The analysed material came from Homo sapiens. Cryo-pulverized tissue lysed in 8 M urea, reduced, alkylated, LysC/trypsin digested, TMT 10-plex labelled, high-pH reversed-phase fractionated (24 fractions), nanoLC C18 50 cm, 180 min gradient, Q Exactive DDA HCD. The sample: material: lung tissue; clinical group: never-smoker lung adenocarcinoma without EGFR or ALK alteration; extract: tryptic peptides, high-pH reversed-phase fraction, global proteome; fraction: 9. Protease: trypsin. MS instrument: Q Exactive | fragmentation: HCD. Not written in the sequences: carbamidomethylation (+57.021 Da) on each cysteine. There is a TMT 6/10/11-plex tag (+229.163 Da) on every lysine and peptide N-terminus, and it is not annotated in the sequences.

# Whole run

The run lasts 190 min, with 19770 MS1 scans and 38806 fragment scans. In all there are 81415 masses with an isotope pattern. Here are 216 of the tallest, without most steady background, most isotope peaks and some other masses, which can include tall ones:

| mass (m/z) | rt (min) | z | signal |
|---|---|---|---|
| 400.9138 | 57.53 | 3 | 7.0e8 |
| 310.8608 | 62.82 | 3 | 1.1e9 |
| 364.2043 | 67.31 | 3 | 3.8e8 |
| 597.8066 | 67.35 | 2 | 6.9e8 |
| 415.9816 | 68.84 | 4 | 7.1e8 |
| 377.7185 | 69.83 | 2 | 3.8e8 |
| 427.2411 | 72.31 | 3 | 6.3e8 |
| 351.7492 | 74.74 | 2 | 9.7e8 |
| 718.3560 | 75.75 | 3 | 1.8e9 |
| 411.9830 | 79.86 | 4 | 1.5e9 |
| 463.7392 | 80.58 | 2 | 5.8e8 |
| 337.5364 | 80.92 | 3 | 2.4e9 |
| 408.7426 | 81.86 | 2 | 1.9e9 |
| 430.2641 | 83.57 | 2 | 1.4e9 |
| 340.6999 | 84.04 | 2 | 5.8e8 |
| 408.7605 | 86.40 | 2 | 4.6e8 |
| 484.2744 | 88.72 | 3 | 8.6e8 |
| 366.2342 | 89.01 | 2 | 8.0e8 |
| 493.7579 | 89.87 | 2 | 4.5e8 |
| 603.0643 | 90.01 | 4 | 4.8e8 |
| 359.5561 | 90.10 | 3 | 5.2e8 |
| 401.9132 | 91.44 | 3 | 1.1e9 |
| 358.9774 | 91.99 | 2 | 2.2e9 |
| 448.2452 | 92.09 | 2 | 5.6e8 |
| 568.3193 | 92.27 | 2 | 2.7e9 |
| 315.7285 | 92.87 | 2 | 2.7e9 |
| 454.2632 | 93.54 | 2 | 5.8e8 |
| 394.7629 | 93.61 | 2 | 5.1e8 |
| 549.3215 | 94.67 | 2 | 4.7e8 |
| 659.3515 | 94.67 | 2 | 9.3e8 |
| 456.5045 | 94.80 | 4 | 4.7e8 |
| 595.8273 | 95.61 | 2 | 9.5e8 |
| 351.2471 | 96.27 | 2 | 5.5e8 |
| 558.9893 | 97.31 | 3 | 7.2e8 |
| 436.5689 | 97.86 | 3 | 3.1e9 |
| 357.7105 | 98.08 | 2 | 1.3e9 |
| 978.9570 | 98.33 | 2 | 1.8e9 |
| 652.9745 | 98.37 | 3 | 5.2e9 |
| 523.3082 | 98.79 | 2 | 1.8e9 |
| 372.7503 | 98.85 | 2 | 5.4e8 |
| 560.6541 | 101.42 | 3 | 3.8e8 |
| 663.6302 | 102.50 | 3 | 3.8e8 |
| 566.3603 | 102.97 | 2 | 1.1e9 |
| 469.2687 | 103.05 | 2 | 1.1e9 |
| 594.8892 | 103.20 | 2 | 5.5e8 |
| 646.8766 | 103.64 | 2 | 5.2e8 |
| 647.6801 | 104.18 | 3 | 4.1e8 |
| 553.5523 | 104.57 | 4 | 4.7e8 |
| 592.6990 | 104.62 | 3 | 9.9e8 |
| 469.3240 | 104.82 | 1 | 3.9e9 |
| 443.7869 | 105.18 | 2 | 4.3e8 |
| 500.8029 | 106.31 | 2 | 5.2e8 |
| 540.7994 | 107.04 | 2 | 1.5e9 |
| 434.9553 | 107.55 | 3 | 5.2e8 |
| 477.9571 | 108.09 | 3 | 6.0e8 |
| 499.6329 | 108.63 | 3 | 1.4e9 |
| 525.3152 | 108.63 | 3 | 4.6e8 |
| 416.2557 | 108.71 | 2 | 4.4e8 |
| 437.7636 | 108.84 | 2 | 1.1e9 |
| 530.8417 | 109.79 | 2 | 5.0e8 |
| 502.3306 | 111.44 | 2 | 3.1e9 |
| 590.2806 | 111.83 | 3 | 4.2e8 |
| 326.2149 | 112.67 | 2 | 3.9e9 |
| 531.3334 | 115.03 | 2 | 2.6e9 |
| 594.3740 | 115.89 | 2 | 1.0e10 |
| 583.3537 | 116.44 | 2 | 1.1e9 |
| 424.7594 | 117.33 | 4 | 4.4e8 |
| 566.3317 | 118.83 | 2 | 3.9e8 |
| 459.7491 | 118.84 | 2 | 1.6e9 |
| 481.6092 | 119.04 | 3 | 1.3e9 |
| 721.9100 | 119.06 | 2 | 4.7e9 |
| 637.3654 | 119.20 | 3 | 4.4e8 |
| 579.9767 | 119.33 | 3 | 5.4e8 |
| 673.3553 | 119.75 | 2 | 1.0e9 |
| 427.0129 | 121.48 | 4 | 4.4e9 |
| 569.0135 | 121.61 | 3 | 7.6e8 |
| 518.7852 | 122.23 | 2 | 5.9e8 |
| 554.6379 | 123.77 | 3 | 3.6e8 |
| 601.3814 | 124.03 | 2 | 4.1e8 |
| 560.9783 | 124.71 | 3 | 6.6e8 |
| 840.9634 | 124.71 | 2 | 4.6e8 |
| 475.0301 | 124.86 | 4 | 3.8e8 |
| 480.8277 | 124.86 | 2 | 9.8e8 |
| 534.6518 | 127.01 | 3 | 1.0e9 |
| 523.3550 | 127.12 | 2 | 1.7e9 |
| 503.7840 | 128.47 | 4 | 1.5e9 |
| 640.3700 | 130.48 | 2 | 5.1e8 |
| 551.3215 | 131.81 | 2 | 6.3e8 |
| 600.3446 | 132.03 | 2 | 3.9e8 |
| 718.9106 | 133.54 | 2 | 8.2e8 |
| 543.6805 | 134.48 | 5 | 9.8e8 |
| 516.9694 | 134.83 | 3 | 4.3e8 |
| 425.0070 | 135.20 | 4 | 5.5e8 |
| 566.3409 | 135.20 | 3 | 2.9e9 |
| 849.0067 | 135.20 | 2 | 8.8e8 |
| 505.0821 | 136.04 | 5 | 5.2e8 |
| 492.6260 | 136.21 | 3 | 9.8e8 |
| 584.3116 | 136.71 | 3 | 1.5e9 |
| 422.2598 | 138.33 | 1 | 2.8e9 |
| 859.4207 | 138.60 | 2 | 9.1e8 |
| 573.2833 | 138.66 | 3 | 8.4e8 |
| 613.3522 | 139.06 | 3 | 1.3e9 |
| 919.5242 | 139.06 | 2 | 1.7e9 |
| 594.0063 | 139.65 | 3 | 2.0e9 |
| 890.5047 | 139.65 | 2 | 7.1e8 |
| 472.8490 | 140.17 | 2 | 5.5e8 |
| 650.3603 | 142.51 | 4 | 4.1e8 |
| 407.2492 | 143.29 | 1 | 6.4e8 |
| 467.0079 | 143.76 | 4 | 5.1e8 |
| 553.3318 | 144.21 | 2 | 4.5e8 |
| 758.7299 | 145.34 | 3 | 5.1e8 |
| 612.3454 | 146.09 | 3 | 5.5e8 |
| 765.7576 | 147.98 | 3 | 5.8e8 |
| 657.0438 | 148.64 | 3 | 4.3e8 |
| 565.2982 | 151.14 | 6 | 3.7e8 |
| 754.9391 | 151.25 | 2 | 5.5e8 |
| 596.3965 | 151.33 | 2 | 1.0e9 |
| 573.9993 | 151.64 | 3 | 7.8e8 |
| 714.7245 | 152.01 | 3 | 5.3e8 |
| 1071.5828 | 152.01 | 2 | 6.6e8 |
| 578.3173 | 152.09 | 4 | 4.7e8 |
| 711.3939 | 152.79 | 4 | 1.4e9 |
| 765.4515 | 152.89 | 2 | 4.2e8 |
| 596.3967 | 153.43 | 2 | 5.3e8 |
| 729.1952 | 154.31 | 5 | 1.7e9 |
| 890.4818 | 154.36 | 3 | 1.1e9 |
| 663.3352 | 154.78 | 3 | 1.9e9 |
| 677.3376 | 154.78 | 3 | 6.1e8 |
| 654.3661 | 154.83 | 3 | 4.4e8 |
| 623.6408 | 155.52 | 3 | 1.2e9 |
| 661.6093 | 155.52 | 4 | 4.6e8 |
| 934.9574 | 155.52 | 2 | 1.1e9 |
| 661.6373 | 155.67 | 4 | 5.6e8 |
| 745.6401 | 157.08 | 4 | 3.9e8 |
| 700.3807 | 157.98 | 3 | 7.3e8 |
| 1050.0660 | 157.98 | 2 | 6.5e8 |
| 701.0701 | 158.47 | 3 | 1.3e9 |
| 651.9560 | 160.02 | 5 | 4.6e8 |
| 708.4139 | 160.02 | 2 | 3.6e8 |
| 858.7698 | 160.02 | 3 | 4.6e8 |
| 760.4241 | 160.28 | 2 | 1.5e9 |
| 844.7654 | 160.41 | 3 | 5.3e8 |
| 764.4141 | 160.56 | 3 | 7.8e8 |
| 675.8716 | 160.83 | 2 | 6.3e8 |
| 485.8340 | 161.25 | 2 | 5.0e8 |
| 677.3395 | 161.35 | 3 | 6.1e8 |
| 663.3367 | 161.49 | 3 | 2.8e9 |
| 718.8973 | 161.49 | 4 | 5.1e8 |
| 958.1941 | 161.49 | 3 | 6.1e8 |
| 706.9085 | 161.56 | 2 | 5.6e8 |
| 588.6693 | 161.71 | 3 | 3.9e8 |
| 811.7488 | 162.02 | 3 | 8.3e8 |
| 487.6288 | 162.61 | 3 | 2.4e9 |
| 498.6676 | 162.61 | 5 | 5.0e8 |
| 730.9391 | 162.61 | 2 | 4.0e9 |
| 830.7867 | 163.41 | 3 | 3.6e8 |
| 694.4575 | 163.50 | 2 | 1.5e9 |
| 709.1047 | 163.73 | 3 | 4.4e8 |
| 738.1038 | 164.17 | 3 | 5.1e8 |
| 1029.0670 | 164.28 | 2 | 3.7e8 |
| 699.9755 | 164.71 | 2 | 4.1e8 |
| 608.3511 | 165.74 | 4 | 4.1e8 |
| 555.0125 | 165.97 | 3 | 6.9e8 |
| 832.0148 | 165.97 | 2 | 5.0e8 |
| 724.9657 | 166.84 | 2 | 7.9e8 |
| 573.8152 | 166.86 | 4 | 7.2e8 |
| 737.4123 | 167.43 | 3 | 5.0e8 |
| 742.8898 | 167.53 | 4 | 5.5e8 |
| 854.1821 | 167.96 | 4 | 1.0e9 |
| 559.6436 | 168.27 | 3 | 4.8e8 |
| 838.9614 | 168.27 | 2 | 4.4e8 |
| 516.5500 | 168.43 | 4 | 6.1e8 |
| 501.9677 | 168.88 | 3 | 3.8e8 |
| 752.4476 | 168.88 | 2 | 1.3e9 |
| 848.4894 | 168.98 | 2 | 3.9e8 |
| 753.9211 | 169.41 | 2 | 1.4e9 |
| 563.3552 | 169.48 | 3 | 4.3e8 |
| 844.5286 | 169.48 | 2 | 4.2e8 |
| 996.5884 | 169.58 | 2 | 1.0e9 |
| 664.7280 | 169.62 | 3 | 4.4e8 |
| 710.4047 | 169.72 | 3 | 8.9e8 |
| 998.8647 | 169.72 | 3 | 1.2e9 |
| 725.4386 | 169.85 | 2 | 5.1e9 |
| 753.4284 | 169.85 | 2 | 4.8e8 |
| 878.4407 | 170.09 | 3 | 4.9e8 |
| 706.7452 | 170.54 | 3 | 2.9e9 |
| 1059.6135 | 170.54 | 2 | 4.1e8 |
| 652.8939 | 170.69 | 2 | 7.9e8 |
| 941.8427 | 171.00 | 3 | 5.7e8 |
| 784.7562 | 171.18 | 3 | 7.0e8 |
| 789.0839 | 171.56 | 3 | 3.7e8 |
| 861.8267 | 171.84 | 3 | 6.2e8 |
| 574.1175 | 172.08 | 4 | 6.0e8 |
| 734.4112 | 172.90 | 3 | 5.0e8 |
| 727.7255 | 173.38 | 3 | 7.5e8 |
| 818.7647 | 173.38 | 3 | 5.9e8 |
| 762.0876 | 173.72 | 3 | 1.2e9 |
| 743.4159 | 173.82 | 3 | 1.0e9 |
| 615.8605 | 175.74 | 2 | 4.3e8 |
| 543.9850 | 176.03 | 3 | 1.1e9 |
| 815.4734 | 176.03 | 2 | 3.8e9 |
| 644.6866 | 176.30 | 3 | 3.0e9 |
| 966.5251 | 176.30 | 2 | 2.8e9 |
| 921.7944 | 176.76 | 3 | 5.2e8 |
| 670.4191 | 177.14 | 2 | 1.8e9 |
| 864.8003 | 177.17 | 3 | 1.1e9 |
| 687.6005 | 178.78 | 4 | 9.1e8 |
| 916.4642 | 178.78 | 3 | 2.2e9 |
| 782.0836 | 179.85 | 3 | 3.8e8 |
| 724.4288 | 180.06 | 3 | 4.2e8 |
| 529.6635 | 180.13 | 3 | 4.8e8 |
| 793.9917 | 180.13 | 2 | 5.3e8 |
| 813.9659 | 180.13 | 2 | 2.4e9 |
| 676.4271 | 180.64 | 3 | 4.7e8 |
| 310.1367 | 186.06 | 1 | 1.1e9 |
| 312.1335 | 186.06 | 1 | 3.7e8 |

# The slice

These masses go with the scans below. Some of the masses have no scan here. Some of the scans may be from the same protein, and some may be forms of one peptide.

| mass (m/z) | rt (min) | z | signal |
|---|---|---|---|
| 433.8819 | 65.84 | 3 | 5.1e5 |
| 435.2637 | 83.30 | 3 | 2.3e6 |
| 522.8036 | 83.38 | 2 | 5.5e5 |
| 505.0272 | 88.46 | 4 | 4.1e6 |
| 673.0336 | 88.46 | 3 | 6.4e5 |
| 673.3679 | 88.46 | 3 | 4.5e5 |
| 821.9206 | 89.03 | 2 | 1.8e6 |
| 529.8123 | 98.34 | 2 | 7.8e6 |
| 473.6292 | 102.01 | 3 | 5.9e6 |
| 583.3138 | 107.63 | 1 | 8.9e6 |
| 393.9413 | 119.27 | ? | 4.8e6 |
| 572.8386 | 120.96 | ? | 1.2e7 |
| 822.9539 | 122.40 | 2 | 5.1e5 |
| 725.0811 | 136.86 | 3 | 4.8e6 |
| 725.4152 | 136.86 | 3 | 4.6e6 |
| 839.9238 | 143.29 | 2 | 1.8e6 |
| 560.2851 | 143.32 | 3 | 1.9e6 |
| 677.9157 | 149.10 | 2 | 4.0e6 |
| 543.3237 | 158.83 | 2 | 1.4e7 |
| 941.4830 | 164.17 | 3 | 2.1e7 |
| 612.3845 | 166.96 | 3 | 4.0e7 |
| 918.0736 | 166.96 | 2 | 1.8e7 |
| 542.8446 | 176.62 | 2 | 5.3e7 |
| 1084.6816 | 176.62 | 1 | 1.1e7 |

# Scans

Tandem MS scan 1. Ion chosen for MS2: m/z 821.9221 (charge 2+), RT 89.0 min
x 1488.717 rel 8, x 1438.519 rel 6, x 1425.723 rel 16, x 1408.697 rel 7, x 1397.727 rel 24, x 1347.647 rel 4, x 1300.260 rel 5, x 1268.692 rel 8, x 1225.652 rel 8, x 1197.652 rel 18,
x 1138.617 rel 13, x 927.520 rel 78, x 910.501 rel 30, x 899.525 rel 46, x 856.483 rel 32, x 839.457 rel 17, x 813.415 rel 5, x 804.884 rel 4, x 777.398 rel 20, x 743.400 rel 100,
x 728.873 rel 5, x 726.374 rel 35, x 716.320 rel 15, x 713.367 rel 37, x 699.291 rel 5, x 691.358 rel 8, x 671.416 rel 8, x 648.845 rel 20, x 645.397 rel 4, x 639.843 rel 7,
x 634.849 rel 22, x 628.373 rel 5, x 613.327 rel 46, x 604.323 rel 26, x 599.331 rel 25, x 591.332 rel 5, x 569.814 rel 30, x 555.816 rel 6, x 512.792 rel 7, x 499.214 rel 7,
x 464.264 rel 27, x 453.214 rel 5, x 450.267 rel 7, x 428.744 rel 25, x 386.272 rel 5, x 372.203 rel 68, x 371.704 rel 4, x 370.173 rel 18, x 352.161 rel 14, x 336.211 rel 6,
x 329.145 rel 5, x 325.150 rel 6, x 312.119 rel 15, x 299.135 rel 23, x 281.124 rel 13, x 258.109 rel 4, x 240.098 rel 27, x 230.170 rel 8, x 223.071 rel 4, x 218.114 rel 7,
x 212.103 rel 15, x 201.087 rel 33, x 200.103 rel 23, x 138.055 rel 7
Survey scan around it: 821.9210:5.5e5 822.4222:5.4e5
Identified fragments:
y2 +QA	218.114
y7	716.320
b1 +R	386.272
b3 +NQ	628.373
b4 +D	743.400
b5 +L	856.483
b6 +A	927.520
b6++	464.264
b7++ +P	512.792
b8 +N	1138.617
b8++	569.814
b9 +S	1225.652
b9++	613.327
b10++ +A	648.845
b11 +E	1425.723
b11++	713.367
b12++ +Q	777.398
y2-H2O	200.103
y2-NH3	201.087
y3-H2O	329.145
y7-NH3	699.291
b4-NH3	726.374
b5-NH3	839.457
b6-NH3	910.501
b9-H2O++	604.323
b10-H2O++	639.843
b11-NH3	1408.697
a6	899.525
a9	1197.652
a11	1397.727
parent-NH3++	813.415
internal-PN	212.103
internal-EQ-H2O	240.098
internal-EQ	258.109
internal-PNS-H2O	281.124
internal-PNS	299.135
internal-APNS	370.173
internal-PNSAE	499.214
whole tag	230.170
Interpretation: RNQDLAPNSAEQA (99%)
Source protein: Interleukin enhancer-binding factor 2 (ILF2, Q12905)

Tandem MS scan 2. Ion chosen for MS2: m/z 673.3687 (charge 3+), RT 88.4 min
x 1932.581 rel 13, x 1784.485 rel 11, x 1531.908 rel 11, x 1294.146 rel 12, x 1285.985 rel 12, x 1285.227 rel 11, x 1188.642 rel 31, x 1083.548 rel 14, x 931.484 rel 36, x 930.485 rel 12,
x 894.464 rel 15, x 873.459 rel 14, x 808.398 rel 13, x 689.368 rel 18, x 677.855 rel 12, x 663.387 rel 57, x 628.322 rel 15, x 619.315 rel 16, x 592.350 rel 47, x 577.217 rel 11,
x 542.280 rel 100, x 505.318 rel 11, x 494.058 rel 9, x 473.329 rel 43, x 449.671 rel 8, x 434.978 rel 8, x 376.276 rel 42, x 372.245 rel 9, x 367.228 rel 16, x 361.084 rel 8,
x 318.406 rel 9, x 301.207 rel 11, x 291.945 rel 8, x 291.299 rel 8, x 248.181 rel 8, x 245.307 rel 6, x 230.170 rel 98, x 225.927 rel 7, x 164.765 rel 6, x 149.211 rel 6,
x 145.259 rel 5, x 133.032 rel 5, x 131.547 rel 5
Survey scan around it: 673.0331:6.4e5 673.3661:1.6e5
Identified fragments:
y1 +K	376.276
y2 +E	505.318
y3 +S	592.350
y4 +A	663.387
b1 +H	367.228
b8	1083.548
b8++	542.280
b10++ +AT	628.322
b11++ +V	677.855
b10-H2O++	619.315
whole tag	230.170
Interpretation: HYRGPAGDATVASEK as its M+1 isotope (99%)
Source protein: Neutral amino acid transporter B(0) (SLC1A5, Q15758)

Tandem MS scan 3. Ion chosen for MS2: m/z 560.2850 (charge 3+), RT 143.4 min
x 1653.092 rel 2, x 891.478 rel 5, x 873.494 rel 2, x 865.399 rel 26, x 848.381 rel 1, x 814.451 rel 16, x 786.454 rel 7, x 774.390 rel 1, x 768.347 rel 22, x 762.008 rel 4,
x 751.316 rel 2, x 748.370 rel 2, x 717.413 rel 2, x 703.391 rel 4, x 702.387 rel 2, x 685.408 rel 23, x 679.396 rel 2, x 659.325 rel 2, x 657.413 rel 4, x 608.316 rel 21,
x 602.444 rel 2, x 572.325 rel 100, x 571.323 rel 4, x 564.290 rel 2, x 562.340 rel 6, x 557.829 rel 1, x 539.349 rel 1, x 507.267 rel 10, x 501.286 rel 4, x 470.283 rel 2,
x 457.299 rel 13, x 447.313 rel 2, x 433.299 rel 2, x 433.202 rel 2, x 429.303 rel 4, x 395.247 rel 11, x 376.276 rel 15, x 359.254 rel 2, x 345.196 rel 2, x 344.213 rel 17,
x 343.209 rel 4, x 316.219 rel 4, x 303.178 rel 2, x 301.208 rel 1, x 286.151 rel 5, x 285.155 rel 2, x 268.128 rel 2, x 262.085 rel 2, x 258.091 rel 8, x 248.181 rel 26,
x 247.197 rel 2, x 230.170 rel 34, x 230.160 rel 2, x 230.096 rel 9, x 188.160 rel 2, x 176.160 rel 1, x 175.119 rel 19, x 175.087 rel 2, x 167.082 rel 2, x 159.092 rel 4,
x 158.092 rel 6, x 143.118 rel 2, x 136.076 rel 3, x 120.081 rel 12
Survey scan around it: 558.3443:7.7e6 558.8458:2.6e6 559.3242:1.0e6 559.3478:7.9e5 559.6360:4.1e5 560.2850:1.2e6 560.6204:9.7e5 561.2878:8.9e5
Identified fragments:
y1 +R	175.119
y2 +Q	303.178
y4 +GF	507.267
y5 +T	608.316
y6 +C	768.347
y7 +P	865.399
y7++	433.202
b1 +N	344.213
b2 +L	457.299
b3 +D	572.325
b4 +L	685.408
b5 +E	814.451
y1-NH3	158.092
y2-NH3	286.151
y6-NH3	751.316
y7-NH3	848.381
a1	316.219
a2	429.303
a4	657.413
a5	786.454
internal-PC-CO	230.096
internal-PC	258.091
internal-CT	262.085
imm. F	120.081
whole tag	230.170
Interpretation: NLDLEPCTGFQR (99%)
Source protein: Poly(A)-specific ribonuclease PARN (PARN, O95453)

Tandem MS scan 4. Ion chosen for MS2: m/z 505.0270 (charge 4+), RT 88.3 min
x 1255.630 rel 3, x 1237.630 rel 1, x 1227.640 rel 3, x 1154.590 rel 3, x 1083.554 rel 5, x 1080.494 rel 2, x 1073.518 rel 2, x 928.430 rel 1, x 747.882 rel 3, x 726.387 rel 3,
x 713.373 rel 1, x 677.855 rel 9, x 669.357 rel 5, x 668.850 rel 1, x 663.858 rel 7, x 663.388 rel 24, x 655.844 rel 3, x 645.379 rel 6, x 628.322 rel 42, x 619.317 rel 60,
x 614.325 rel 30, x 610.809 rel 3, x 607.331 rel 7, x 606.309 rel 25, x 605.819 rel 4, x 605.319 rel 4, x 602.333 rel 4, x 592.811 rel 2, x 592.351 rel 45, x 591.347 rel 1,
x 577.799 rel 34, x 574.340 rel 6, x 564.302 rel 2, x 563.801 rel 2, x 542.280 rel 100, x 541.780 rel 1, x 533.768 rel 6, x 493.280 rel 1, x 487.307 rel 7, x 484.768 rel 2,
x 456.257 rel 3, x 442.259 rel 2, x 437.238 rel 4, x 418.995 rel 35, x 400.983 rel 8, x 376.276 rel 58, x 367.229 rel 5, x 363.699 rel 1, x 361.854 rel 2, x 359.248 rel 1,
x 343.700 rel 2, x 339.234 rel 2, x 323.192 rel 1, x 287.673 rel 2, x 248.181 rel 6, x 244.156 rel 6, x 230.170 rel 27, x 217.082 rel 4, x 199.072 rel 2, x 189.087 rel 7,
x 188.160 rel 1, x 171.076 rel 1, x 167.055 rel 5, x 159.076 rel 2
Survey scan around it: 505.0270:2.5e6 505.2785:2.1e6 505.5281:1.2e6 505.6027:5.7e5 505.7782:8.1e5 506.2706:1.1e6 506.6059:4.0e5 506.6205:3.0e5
Identified fragments:
y1 +K	376.276
y3 +SE	592.351
y4 +A	663.388
b1 +H	367.229
b3++ +YR	343.700
b6++ +GPA	456.257
b7++ +G	484.768
b8 +D	1083.554
b8++	542.280
b8+++	361.854
b9 +A	1154.590
b9++	577.799
b10 +T	1255.630
b10++	628.322
b11++ +V	677.855
b12++ +A	713.373
y1-NH3	359.248
y2-H2O	487.307
y2-H2O++	244.156
y3-H2O	574.340
y3-H2O++	287.673
y4-H2O	645.379
y4-H2O++	323.192
b4-NH3	726.387
b4-NH3++	363.699
b8-NH3++	533.768
b10-H2O	1237.630
b10-H2O++	619.317
b11-H2O++	668.850
b13-H2O++	747.882
a1	339.234
a10	1227.640
internal-AS	159.076
internal-SE-CO	189.087
internal-SE-H2O	199.072
internal-SE	217.082
whole tag	230.170
Interpretation: HYRGPAGDATVASEK (99%)
Source protein: Neutral amino acid transporter B(0) (SLC1A5, Q15758)

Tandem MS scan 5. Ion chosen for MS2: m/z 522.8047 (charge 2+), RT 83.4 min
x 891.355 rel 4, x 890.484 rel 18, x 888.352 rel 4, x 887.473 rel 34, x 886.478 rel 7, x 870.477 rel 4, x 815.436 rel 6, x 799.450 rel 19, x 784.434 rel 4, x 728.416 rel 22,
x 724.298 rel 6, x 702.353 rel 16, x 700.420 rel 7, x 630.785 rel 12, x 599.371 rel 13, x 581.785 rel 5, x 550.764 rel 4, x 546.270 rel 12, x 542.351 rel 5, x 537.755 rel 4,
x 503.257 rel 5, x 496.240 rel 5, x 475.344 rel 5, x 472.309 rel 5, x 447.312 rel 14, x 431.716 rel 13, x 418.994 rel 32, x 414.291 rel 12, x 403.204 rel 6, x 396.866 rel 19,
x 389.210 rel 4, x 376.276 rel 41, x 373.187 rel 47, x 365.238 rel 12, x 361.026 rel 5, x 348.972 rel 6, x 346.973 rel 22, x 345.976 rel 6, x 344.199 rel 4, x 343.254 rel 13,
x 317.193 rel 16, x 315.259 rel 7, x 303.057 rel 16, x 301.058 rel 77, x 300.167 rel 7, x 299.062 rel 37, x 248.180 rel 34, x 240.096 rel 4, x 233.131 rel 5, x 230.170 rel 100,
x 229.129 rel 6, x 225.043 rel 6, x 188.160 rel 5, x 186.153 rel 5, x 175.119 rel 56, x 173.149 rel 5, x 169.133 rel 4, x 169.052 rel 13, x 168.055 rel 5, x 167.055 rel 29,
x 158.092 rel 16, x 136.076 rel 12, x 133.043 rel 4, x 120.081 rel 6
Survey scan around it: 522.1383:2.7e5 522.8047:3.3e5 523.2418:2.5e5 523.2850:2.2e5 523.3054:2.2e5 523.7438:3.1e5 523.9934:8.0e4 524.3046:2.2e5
Identified fragments:
y1 +R	175.119
y3 +AA	317.193
y5 +GE	503.257
y7 +AQ	702.353
b1 +L	343.254
b2 +A	414.291
b3 +Q	542.351
b4 +G	599.371
b5 +E	728.416
b6 +A	799.450
y1-NH3	158.092
y2-NH3	229.129
y3-NH3	300.167
a1	315.259
a5	700.420
whole tag	230.170
Interpretation: LAQGEAAR (99%)
Source protein: Protein artemis (DCLRE1C, Q96SD1)

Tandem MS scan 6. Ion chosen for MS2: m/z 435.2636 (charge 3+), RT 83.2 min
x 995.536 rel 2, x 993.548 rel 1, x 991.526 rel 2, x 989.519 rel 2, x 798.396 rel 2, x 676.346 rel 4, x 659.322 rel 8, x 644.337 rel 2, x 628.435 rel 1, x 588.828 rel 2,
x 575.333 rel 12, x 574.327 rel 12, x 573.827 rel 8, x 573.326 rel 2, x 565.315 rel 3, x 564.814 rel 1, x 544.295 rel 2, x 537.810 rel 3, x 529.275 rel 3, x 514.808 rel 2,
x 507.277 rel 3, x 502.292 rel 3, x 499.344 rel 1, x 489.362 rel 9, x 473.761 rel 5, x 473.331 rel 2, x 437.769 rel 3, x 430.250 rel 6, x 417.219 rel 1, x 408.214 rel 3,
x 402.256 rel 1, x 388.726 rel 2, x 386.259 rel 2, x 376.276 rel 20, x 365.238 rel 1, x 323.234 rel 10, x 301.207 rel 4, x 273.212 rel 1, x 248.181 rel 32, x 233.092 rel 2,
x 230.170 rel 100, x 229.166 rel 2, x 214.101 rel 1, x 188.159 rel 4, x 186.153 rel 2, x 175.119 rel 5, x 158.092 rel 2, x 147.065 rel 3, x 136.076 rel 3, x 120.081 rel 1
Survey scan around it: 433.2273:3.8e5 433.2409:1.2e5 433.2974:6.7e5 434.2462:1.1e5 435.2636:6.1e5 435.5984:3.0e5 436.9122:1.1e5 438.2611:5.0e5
Identified fragments:
y1 +K	376.276
y2 +L	489.362
y3++ +R	323.234
y5++ +ND	437.769
y6++ +E	502.292
b1 +A	301.207
b2 +E	430.250
b3 +N	544.295
b4 +D	659.322
b5++ +R	408.214
y3-NH3	628.435
b5-NH3	798.396
a1	273.212
a2	402.256
whole tag	230.170
Interpretation: AENDRLK (99%)
Source protein: Neuron navigator 1 (NAV1, Q8NEY1) (or a close relative)

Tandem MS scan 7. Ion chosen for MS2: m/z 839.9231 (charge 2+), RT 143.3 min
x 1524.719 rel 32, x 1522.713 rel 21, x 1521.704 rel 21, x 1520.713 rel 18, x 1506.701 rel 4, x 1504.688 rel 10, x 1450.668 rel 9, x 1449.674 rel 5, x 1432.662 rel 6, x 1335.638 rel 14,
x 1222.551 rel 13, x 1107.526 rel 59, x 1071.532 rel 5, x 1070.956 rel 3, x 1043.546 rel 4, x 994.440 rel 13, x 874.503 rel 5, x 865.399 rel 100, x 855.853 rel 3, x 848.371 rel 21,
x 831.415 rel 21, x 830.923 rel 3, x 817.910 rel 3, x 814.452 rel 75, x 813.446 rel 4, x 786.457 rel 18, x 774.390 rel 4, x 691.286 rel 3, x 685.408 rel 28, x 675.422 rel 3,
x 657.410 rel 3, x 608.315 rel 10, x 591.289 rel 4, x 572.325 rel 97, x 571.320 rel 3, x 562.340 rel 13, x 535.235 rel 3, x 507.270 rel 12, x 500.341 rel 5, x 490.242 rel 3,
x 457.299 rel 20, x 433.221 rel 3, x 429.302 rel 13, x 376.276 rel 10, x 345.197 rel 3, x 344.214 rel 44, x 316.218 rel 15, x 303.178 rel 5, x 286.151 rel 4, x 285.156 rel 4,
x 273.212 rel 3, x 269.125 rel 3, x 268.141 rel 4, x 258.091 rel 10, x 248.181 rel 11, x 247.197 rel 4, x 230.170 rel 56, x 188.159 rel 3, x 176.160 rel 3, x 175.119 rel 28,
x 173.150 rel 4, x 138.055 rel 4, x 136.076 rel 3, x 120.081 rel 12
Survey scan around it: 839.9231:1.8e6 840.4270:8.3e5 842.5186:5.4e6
The same neutral mass as scan 3, at another charge and at about the same time. Recurring here: scan 3's b3, b4, b5, y1, y2, y4, y5 and y7.
Identified fragments:
y1 +R	175.119
y2 +Q	303.178
y4 +GF	507.270
y5 +T	608.315
y7 +PC	865.399
y8 +E	994.440
y9 +L	1107.526
y10 +D	1222.551
y11 +L	1335.638
b1 +N	344.214
b2 +L	457.299
b3 +D	572.325
b4 +L	685.408
b5 +E	814.452
b7 +PC	1071.532
y2-NH3	286.151
y3-NH3	433.221
y4-NH3	490.242
y5-NH3	591.289
y7-NH3	848.371
a1	316.218
a2	429.302
a4	657.410
a5	786.457
a7	1043.546
parent-H2O++	830.923
parent-NH3++	831.415
internal-PC	258.091
internal-PCTGFQ	691.286
imm. F	120.081
whole tag	230.170
Interpretation: NLDLEPCTGFQR (99%)
Source protein: Poly(A)-specific ribonuclease PARN (PARN, O95453)

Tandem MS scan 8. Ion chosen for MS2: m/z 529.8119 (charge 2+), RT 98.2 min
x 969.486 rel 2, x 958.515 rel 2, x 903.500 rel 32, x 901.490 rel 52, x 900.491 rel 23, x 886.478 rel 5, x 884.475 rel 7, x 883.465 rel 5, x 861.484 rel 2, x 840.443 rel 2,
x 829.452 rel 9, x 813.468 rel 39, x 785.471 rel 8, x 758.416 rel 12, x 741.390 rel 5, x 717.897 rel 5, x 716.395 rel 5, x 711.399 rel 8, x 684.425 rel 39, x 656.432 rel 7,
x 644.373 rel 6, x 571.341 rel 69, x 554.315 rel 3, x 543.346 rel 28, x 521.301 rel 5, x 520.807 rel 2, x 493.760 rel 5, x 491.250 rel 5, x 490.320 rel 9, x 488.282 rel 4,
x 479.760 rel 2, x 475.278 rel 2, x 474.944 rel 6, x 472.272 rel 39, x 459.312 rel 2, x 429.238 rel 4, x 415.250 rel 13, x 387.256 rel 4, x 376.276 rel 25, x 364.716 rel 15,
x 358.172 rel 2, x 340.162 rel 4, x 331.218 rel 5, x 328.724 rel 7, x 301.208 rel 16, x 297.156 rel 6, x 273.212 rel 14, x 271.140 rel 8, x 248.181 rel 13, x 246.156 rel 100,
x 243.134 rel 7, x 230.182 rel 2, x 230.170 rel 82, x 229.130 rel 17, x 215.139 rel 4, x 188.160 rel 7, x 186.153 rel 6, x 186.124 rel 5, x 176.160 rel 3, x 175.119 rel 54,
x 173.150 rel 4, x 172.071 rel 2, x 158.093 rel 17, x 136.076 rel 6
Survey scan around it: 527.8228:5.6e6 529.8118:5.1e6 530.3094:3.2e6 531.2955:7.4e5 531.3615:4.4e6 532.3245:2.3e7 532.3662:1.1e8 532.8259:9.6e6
Identified fragments:
y1 +R	175.119
y2 +A	246.156
y4 +LE	488.282
y6 +GV	644.373
y7 +N	758.416
b1 +A	301.208
b2 +N	415.250
b3 +G	472.272
b4 +V	571.341
b5 +L	684.425
b6 +E	813.468
y1-NH3	158.093
y2-NH3	229.130
y3-NH3	358.172
y7-NH3	741.390
b4-NH3	554.315
a1	273.212
a2	387.256
a4	543.346
a5	656.432
a6	785.471
parent-H2O++	520.807
parent-NH3++	521.301
internal-NG	172.071
internal-LE-CO	215.139
internal-LE	243.134
internal-NGV	271.140
whole tag	230.170
Interpretation: ANGVLEAR (99%)
Source protein: Choline transporter-like protein 2 (SLC44A2, Q8IWA5)

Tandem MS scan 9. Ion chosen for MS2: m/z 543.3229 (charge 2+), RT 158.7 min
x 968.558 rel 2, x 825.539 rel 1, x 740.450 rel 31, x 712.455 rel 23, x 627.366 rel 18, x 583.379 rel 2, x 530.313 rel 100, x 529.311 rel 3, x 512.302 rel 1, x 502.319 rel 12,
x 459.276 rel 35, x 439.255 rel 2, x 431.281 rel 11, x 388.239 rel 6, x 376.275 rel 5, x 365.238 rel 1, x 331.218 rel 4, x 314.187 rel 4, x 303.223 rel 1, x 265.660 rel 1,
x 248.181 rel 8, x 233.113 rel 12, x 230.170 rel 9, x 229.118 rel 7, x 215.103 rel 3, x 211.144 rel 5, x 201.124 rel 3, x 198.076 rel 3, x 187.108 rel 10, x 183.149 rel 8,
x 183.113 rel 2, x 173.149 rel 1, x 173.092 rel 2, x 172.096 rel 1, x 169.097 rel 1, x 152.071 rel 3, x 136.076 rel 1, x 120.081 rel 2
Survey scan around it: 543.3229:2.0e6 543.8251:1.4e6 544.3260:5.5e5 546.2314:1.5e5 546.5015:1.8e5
Identified fragments: -
Interpretation: none found

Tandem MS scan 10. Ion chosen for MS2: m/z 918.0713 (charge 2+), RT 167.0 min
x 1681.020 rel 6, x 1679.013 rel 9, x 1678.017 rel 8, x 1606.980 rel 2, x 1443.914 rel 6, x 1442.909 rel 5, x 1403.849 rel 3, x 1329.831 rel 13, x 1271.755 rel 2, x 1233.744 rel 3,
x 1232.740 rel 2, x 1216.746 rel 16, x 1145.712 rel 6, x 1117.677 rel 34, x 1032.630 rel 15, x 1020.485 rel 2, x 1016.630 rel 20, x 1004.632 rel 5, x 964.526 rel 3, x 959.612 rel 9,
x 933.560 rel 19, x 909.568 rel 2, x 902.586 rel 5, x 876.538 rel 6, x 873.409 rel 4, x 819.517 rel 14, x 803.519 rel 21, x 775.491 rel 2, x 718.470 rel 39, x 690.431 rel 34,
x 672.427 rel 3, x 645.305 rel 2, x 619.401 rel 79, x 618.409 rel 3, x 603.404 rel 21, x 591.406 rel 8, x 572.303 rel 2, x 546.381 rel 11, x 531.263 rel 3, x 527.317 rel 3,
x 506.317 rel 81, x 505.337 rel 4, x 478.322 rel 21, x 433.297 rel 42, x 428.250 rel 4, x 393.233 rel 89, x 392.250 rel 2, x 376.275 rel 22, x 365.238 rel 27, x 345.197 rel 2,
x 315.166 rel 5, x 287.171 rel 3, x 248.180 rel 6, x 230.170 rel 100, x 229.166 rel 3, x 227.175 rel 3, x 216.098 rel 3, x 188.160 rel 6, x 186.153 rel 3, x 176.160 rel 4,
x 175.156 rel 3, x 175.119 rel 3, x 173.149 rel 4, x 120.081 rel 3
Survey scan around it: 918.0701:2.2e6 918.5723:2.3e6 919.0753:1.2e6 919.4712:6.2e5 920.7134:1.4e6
Identified fragments:
y1 +K	376.275
y2 +G	433.297
y3 +I	546.381
y4 +G	603.404
y5 +S	690.431
y6 +I	803.519
y7 +V	902.586
y8 +G	959.612
y9 +G	1016.630
y10 +T	1117.677
y11 +V	1216.746
y12 +L	1329.831
y13 +I	1442.909
b1 +Y	393.233
b2 +I	506.317
b3 +L	619.401
b4 +V	718.470
b5 +T	819.517
b6 +G	876.538
b7 +G	933.560
b8 +V	1032.630
b9 +I	1145.712
b10 +S	1232.740
y5-H2O	672.427
b11-H2O	1271.755
a1	365.238
a2	478.322
a3	591.406
a8	1004.632
parent-NH3++	909.568
internal-TGG	216.098
internal-IL	227.175
internal-VTGG	315.166
whole tag	230.170
b10 iso1	1233.744
y13 iso1	1443.914
Interpretation: YILVTGGVISGIGK (99%)
Source protein: CTP synthase 2 (CTPS2, Q9NRF8) (or a close relative)

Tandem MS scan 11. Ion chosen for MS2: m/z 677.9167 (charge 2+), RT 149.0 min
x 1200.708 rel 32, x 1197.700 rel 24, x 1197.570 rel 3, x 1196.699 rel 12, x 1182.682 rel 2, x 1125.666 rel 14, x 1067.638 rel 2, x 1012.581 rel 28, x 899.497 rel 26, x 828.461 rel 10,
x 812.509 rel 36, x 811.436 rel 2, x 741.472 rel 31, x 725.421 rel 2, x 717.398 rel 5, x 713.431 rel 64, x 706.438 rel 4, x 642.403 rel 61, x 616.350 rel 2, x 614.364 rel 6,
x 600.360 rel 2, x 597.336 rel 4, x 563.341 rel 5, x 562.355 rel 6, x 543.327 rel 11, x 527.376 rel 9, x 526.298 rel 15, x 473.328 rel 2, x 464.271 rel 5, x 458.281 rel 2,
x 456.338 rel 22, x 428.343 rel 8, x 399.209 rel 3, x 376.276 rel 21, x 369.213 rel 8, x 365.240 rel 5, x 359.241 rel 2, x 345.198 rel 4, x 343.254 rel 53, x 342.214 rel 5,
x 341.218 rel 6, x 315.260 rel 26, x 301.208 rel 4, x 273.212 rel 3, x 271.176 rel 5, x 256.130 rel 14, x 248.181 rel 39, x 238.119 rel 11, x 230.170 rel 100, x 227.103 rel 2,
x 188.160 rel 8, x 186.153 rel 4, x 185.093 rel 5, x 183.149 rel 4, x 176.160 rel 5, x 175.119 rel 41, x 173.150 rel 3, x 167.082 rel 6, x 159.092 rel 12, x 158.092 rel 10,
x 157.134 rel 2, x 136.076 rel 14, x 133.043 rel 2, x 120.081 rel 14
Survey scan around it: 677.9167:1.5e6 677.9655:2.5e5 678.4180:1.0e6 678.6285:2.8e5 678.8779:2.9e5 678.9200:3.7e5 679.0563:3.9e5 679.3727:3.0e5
Identified fragments:
y1 +R	175.119
y3 +AI	359.241
y5 +PS	543.327
y6 +A	614.364
y7 +V	713.431
y8 +D	828.461
y9 +A	899.497
y10 +I	1012.581
b1 +L	343.254
b2 +I	456.338
b3 +A	527.376
b4 +D	642.403
b5 +V	741.472
b6 +A	812.509
b9 +PSA	1067.638
y1-NH3	158.092
y2-NH3	271.176
y3-NH3	342.214
y5-NH3	526.298
y6-NH3	597.336
y8-NH3	811.436
a1	315.260
a2	428.343
internal-PS-H2O	167.082
internal-PS	185.093
internal-APS-H2O	238.119
internal-APS	256.130
internal-PSAI	369.213
whole tag	230.170
Interpretation: LIADVAPSAIR (99%)
Source protein: Flap endonuclease 1 (FEN1, P39748)

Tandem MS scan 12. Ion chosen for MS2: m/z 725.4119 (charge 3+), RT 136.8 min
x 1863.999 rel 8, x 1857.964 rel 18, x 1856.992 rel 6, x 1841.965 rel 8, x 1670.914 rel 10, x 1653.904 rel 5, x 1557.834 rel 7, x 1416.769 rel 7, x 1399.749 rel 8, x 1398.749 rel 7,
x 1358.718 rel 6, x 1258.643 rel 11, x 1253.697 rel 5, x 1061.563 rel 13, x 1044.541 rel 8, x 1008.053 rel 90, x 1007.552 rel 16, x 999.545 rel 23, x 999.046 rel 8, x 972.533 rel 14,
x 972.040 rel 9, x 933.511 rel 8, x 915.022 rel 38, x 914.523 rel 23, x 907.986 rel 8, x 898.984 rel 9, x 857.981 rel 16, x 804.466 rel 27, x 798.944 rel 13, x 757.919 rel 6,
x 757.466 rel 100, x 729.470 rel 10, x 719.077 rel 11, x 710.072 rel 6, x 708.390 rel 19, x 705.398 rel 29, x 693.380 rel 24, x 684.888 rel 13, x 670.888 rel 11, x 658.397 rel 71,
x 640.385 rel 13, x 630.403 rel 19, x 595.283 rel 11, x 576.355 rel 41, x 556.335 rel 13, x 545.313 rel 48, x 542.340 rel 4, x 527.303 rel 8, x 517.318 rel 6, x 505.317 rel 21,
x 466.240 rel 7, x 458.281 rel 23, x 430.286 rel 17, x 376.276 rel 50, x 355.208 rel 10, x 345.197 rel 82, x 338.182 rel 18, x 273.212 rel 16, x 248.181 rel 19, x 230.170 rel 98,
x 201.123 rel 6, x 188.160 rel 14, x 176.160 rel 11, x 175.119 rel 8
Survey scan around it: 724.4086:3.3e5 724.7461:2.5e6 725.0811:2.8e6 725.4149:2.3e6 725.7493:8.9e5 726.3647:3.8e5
Identified fragments:
y1 +K	376.276
y2 +E	505.317
y3 +A	576.355
y4 +E	705.398
y5 +V	804.466
y6 +E	933.511
y7 +Q	1061.563
y10++ +PTR	708.390
y11++ +V	757.919
y13++ +SL	857.981
y14++ +I	914.523
b1 +D	345.197
b2 +I	458.281
b3 +S	545.313
b4 +L	658.397
b5 +V	757.466
b8++ +PTR	556.335
b10++ +QE	684.888
b12++ +VE	798.944
b14++ +AE	898.984
y7-NH3	1044.541
y10-NH3	1398.749
b3-H2O	527.303
b4-H2O	640.385
a2	430.286
a3	517.318
a4	630.403
a5	729.470
parent-NH3+++	719.077
internal-IS	201.123
internal-PTR	355.208
whole tag	230.170
y14++ iso1	915.022
y10-NH3 iso1	1399.749
Interpretation: DISLVPTRQEVEAEK as its M+2 isotope (90%)
Source protein: Pleckstrin homology domain-containing family A member 6 (PLEKHA6, Q9Y2H5)

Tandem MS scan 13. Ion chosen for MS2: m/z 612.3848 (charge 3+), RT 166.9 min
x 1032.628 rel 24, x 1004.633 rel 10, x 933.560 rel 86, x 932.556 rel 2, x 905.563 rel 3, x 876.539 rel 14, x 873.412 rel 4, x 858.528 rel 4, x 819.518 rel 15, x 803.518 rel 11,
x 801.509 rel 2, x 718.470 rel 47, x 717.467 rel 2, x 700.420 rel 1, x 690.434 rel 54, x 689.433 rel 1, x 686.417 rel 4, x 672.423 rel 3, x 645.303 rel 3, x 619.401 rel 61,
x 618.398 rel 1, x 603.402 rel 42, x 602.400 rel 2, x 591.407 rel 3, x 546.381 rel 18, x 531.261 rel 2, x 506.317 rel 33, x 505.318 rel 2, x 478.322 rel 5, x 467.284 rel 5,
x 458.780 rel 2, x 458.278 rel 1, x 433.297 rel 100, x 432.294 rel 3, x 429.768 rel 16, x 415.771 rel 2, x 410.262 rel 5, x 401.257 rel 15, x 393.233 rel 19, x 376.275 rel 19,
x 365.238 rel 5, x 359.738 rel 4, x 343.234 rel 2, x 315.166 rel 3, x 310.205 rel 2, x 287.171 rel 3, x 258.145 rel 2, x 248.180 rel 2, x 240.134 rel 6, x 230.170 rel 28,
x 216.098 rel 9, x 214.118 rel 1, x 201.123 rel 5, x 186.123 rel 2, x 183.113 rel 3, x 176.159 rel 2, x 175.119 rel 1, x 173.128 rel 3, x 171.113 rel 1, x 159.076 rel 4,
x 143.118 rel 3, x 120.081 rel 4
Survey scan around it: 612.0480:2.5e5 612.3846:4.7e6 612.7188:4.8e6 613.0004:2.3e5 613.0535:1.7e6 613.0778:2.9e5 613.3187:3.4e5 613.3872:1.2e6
Same neutral mass as scan 10, in a different charge state and at about the same time. Recurring here: scan 10's b7, b8, y1, y2, y3, y4, y5 and y6.
Identified fragments:
y1 +K	376.275
y2 +G	433.297
y3 +I	546.381
y4 +G	603.402
y5 +S	690.434
y6 +I	803.518
b1 +Y	393.233
b2 +I	506.317
b3 +L	619.401
b4 +V	718.470
b5 +T	819.518
b6 +G	876.539
b7 +G	933.560
b8 +V	1032.628
y5-H2O	672.423
b5-H2O	801.509
b6-H2O	858.528
a1	365.238
a2	478.322
a3	591.407
a7	905.563
a8	1004.633
internal-GI-CO	143.118
internal-TG	159.076
internal-GI	171.113
internal-VT-CO	173.128
internal-VT-H2O	183.113
internal-VT	201.123
internal-GGV	214.118
internal-TGG	216.098
internal-VTG-H2O	240.134
internal-VTG	258.145
internal-VTGG	315.166
whole tag	230.170
Interpretation: YILVTGGVISGIGK (99%)
Source protein: CTP synthase 2 (CTPS2, Q9NRF8) (or a close relative)

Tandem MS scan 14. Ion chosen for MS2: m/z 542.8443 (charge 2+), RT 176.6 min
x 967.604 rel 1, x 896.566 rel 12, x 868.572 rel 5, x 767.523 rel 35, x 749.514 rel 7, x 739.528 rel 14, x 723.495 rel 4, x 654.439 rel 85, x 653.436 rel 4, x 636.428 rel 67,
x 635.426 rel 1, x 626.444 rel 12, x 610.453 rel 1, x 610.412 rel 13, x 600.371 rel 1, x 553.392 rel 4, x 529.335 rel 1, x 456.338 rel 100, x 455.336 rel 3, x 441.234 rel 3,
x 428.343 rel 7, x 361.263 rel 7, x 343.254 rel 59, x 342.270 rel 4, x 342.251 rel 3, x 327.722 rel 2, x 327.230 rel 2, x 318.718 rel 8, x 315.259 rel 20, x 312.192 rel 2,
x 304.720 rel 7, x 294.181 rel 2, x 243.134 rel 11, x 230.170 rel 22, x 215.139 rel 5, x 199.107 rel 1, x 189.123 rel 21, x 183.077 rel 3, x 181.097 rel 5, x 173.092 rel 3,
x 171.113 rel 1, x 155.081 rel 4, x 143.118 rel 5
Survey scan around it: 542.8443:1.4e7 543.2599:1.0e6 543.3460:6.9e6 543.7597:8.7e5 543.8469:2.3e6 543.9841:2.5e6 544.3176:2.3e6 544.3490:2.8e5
Identified fragments:
y2 +AV	189.123
b1 +I	343.254
b2 +L	456.338
b3 +P	553.392
b4 +T	654.439
b5 +L	767.523
b6 +E	896.566
b7 +A	967.604
y2-H2O	171.113
b4-H2O	636.428
b5-H2O	749.514
a1	315.259
a2	428.343
a4	626.444
a5	739.528
a6	868.572
internal-PT-H2O	181.097
internal-PT	199.107
internal-TL	215.139
internal-LE	243.134
internal-LPT-H2O	294.181
internal-LPT	312.192
internal-PTLE	441.234
whole tag	230.170
Interpretation: ILPTLEAV (99%)
Source protein: Interleukin enhancer-binding factor 2 (ILF2, Q12905)

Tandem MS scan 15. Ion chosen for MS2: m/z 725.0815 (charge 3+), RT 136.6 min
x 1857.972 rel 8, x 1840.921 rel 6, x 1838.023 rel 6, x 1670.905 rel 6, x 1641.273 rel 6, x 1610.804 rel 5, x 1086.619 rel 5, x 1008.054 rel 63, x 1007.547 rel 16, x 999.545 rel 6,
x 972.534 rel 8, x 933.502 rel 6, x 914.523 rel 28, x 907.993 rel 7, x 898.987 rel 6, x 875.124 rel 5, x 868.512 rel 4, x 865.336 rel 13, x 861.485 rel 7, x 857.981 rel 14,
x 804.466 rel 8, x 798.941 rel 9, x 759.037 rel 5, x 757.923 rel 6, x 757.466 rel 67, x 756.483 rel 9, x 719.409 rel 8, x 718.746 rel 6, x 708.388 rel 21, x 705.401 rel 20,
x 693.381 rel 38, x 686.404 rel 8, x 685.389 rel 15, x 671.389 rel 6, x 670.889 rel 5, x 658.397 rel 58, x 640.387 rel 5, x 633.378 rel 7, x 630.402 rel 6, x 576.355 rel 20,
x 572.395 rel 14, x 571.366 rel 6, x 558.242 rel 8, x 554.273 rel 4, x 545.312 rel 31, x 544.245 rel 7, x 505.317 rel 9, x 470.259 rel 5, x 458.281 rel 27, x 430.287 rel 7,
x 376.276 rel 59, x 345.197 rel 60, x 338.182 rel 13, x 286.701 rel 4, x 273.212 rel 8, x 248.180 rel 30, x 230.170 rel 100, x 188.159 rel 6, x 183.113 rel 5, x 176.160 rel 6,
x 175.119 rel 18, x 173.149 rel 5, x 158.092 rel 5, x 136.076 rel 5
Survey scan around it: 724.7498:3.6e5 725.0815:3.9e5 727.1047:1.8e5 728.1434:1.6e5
Identified fragments:
y1 +K	376.276
y2 +E	505.317
y3 +A	576.355
y4 +E	705.401
y5 +V	804.466
y6 +E	933.502
y10++	708.388
y11++ +V	757.923
y13++ +SL	857.981
y14++ +I	914.523
b1 +D	345.197
b2 +I	458.281
b3 +S	545.312
b4 +L	658.397
b5 +V	757.466
b12++	798.941
b14++ +AE	898.987
b4-H2O	640.387
a2	430.287
a4	630.402
parent-H2O+++	718.746
parent++	1086.619
whole tag	230.170
Interpretation: DISLVPTRQEVEAEK as its M+1 isotope (99%)
Source protein: Pleckstrin homology domain-containing family A member 6 (PLEKHA6, Q9Y2H5)

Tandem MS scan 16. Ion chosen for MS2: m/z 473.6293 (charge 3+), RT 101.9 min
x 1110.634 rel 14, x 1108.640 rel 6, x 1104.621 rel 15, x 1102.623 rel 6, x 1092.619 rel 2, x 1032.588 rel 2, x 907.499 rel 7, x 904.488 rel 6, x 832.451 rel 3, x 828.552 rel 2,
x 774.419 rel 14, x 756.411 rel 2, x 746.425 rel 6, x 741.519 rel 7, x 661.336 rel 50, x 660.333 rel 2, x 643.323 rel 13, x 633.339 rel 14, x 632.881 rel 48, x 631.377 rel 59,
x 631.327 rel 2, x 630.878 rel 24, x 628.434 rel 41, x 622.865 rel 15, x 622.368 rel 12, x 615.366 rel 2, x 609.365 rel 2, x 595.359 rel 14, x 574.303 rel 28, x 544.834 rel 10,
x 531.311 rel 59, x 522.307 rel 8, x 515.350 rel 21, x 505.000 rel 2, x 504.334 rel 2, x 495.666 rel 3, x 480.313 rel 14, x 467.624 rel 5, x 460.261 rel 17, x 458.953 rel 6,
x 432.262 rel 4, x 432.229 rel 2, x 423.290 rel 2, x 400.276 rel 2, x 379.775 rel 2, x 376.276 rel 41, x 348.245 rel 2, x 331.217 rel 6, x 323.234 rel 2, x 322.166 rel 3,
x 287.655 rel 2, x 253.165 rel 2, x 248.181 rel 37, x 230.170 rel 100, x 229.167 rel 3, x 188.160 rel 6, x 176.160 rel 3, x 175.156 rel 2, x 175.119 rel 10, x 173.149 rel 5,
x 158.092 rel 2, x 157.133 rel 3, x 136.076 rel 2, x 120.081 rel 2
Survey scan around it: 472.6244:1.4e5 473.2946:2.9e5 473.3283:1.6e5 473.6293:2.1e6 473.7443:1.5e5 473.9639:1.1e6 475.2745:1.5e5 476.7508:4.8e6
Identified fragments:
y1 +K	376.276
y3++ +LR	323.234
y4++ +I	379.775
y5++ +S	423.290
y6++ +N	480.313
y7++ +E	544.834
b1 +T	331.217
b2 +E	460.261
b3 +N	574.303
b4 +S	661.336
b5 +I	774.419
b7++ +LR	522.307
y2-NH3	515.350
y3-NH3	628.434
y4-NH3	741.519
y5-NH3	828.552
b4-H2O	643.323
b5-H2O	756.411
a2	432.262
a4	633.339
a5	746.425
parent-H2O+++	467.624
whole tag	230.170
Interpretation: TENSILRK (99%)
Source protein: CTP synthase 2 (CTPS2, Q9NRF8)

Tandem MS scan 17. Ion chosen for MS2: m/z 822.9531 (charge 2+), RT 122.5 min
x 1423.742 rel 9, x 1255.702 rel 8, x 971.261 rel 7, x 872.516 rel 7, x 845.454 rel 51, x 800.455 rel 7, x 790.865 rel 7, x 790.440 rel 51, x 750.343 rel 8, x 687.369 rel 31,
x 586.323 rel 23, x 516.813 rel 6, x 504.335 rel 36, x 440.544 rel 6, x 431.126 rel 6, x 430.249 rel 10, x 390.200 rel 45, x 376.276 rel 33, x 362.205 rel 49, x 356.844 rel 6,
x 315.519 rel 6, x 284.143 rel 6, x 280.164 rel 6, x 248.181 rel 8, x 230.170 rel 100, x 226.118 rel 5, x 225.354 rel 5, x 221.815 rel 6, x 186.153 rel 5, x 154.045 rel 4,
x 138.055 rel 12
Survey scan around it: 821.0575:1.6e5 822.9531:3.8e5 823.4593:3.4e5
Identified fragments:
y1 +K	376.276
y2 +Q	504.335
y5 +PED	845.454
y9	1255.702
b1 +C	390.200
b3 +PV	586.323
b4 +T	687.369
b5 +I	800.455
a1	362.205
whole tag	230.170
Interpretation: CPVTIPEDQK (99%)
Source protein: Poly(A)-specific ribonuclease PARN (PARN, O95453)

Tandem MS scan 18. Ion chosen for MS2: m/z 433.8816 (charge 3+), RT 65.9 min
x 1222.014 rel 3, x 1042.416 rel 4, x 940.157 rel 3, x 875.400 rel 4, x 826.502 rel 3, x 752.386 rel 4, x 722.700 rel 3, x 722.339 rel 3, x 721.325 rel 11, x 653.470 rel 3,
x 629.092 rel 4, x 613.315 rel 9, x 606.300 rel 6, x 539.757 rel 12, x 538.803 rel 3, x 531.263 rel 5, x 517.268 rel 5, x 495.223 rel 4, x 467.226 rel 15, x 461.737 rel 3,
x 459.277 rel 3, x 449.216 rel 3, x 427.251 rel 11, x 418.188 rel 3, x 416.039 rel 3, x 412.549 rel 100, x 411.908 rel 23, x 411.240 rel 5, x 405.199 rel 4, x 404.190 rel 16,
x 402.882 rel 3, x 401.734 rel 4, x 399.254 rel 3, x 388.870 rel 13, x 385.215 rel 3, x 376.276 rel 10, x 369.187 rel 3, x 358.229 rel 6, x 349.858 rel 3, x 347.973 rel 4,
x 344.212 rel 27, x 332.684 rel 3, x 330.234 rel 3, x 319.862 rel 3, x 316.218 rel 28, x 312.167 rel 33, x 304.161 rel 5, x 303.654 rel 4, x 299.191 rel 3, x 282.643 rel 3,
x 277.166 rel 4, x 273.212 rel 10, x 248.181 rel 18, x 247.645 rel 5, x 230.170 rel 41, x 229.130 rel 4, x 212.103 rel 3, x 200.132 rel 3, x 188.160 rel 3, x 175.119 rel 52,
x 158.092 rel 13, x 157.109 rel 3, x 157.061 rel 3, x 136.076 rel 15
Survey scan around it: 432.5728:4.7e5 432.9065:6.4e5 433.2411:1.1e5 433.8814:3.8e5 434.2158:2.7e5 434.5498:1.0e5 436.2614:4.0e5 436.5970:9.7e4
Identified fragments:
y1 +R	175.119
y2 +E	304.161
y3 +Y	467.226
y4++ +R	312.167
y6++ +AD	405.199
b1 +N	344.212
y1-H2O	157.109
y1-NH3	158.092
y3-H2O	449.216
y4-NH3	606.300
y4-NH3++	303.654
y5-NH3	721.325
b2-CH4SO	427.251
b4-CH4SO	613.315
a1	316.218
parent-CH4SO+++	412.549
imm. Y	136.076
whole tag	230.170
Interpretation: NM[Oxidation]ADRYER (99%)
Source protein: CTP synthase 2 (CTPS2, Q9NRF8)

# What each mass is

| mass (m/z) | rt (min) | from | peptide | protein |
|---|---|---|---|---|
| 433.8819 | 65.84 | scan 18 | NM[Oxidation]ADRYER | CTPS2 |
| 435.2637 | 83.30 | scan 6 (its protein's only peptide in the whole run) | AENDRLK | NAV1 (or a close relative) (rests on one peptide) |
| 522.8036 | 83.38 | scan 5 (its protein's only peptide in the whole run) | LAQGEAAR | DCLRE1C (rests on one peptide) |
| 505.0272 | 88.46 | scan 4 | HYRGPAGDATVASEK | SLC1A5 |
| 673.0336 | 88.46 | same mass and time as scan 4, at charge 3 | HYRGPAGDATVASEK | SLC1A5 |
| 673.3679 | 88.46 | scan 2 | HYRGPAGDATVASEK as its M+1 isotope | SLC1A5 |
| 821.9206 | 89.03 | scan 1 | RNQDLAPNSAEQA | ILF2 |
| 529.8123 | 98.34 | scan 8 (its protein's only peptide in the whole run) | ANGVLEAR | SLC44A2 (rests on one peptide) |
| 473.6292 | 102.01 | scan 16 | TENSILRK | CTPS2 |
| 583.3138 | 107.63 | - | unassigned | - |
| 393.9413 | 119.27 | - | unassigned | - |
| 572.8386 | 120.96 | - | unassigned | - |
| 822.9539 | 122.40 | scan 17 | CPVTIPEDQK | PARN |
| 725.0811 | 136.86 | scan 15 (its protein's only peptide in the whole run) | DISLVPTRQEVEAEK as its M+1 isotope | PLEKHA6 (rests on one peptide) |
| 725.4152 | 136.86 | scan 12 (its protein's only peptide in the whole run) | DISLVPTRQEVEAEK as its M+2 isotope | PLEKHA6 (rests on one peptide) |
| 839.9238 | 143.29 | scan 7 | NLDLEPCTGFQR | PARN |
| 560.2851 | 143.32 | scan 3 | NLDLEPCTGFQR | PARN |
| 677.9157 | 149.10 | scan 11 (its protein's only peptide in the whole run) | LIADVAPSAIR | FEN1 (rests on one peptide) |
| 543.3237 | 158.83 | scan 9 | unassigned | - |
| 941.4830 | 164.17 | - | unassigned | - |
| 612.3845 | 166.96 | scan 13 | YILVTGGVISGIGK | CTPS2 (or a close relative) |
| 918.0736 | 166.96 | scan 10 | YILVTGGVISGIGK | CTPS2 (or a close relative) |
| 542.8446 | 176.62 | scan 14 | ILPTLEAV | ILF2 |
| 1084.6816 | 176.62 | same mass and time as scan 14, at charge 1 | ILPTLEAV | ILF2 |

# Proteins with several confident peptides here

- Scans 1 and 14: 2 peptides of Interleukin enhancer-binding factor 2 (ILF2, Q12905). These scans cover residues 60-72 and 128-135 of its 390 residues.
- Scans 3, 7 and 17: 2 peptides of Poly(A)-specific ribonuclease PARN (PARN, O95453). These scans cover residues 169-178 and 199-210 of its 639 residues.
- Scans 10, 13, 16 and 18: 3 peptides of CTP synthase 2 (CTPS2, Q9NRF8). These scans cover residues 3-16, 287-294 and 459-466 of its 586 residues. 1 of the peptides could also come from a close relative.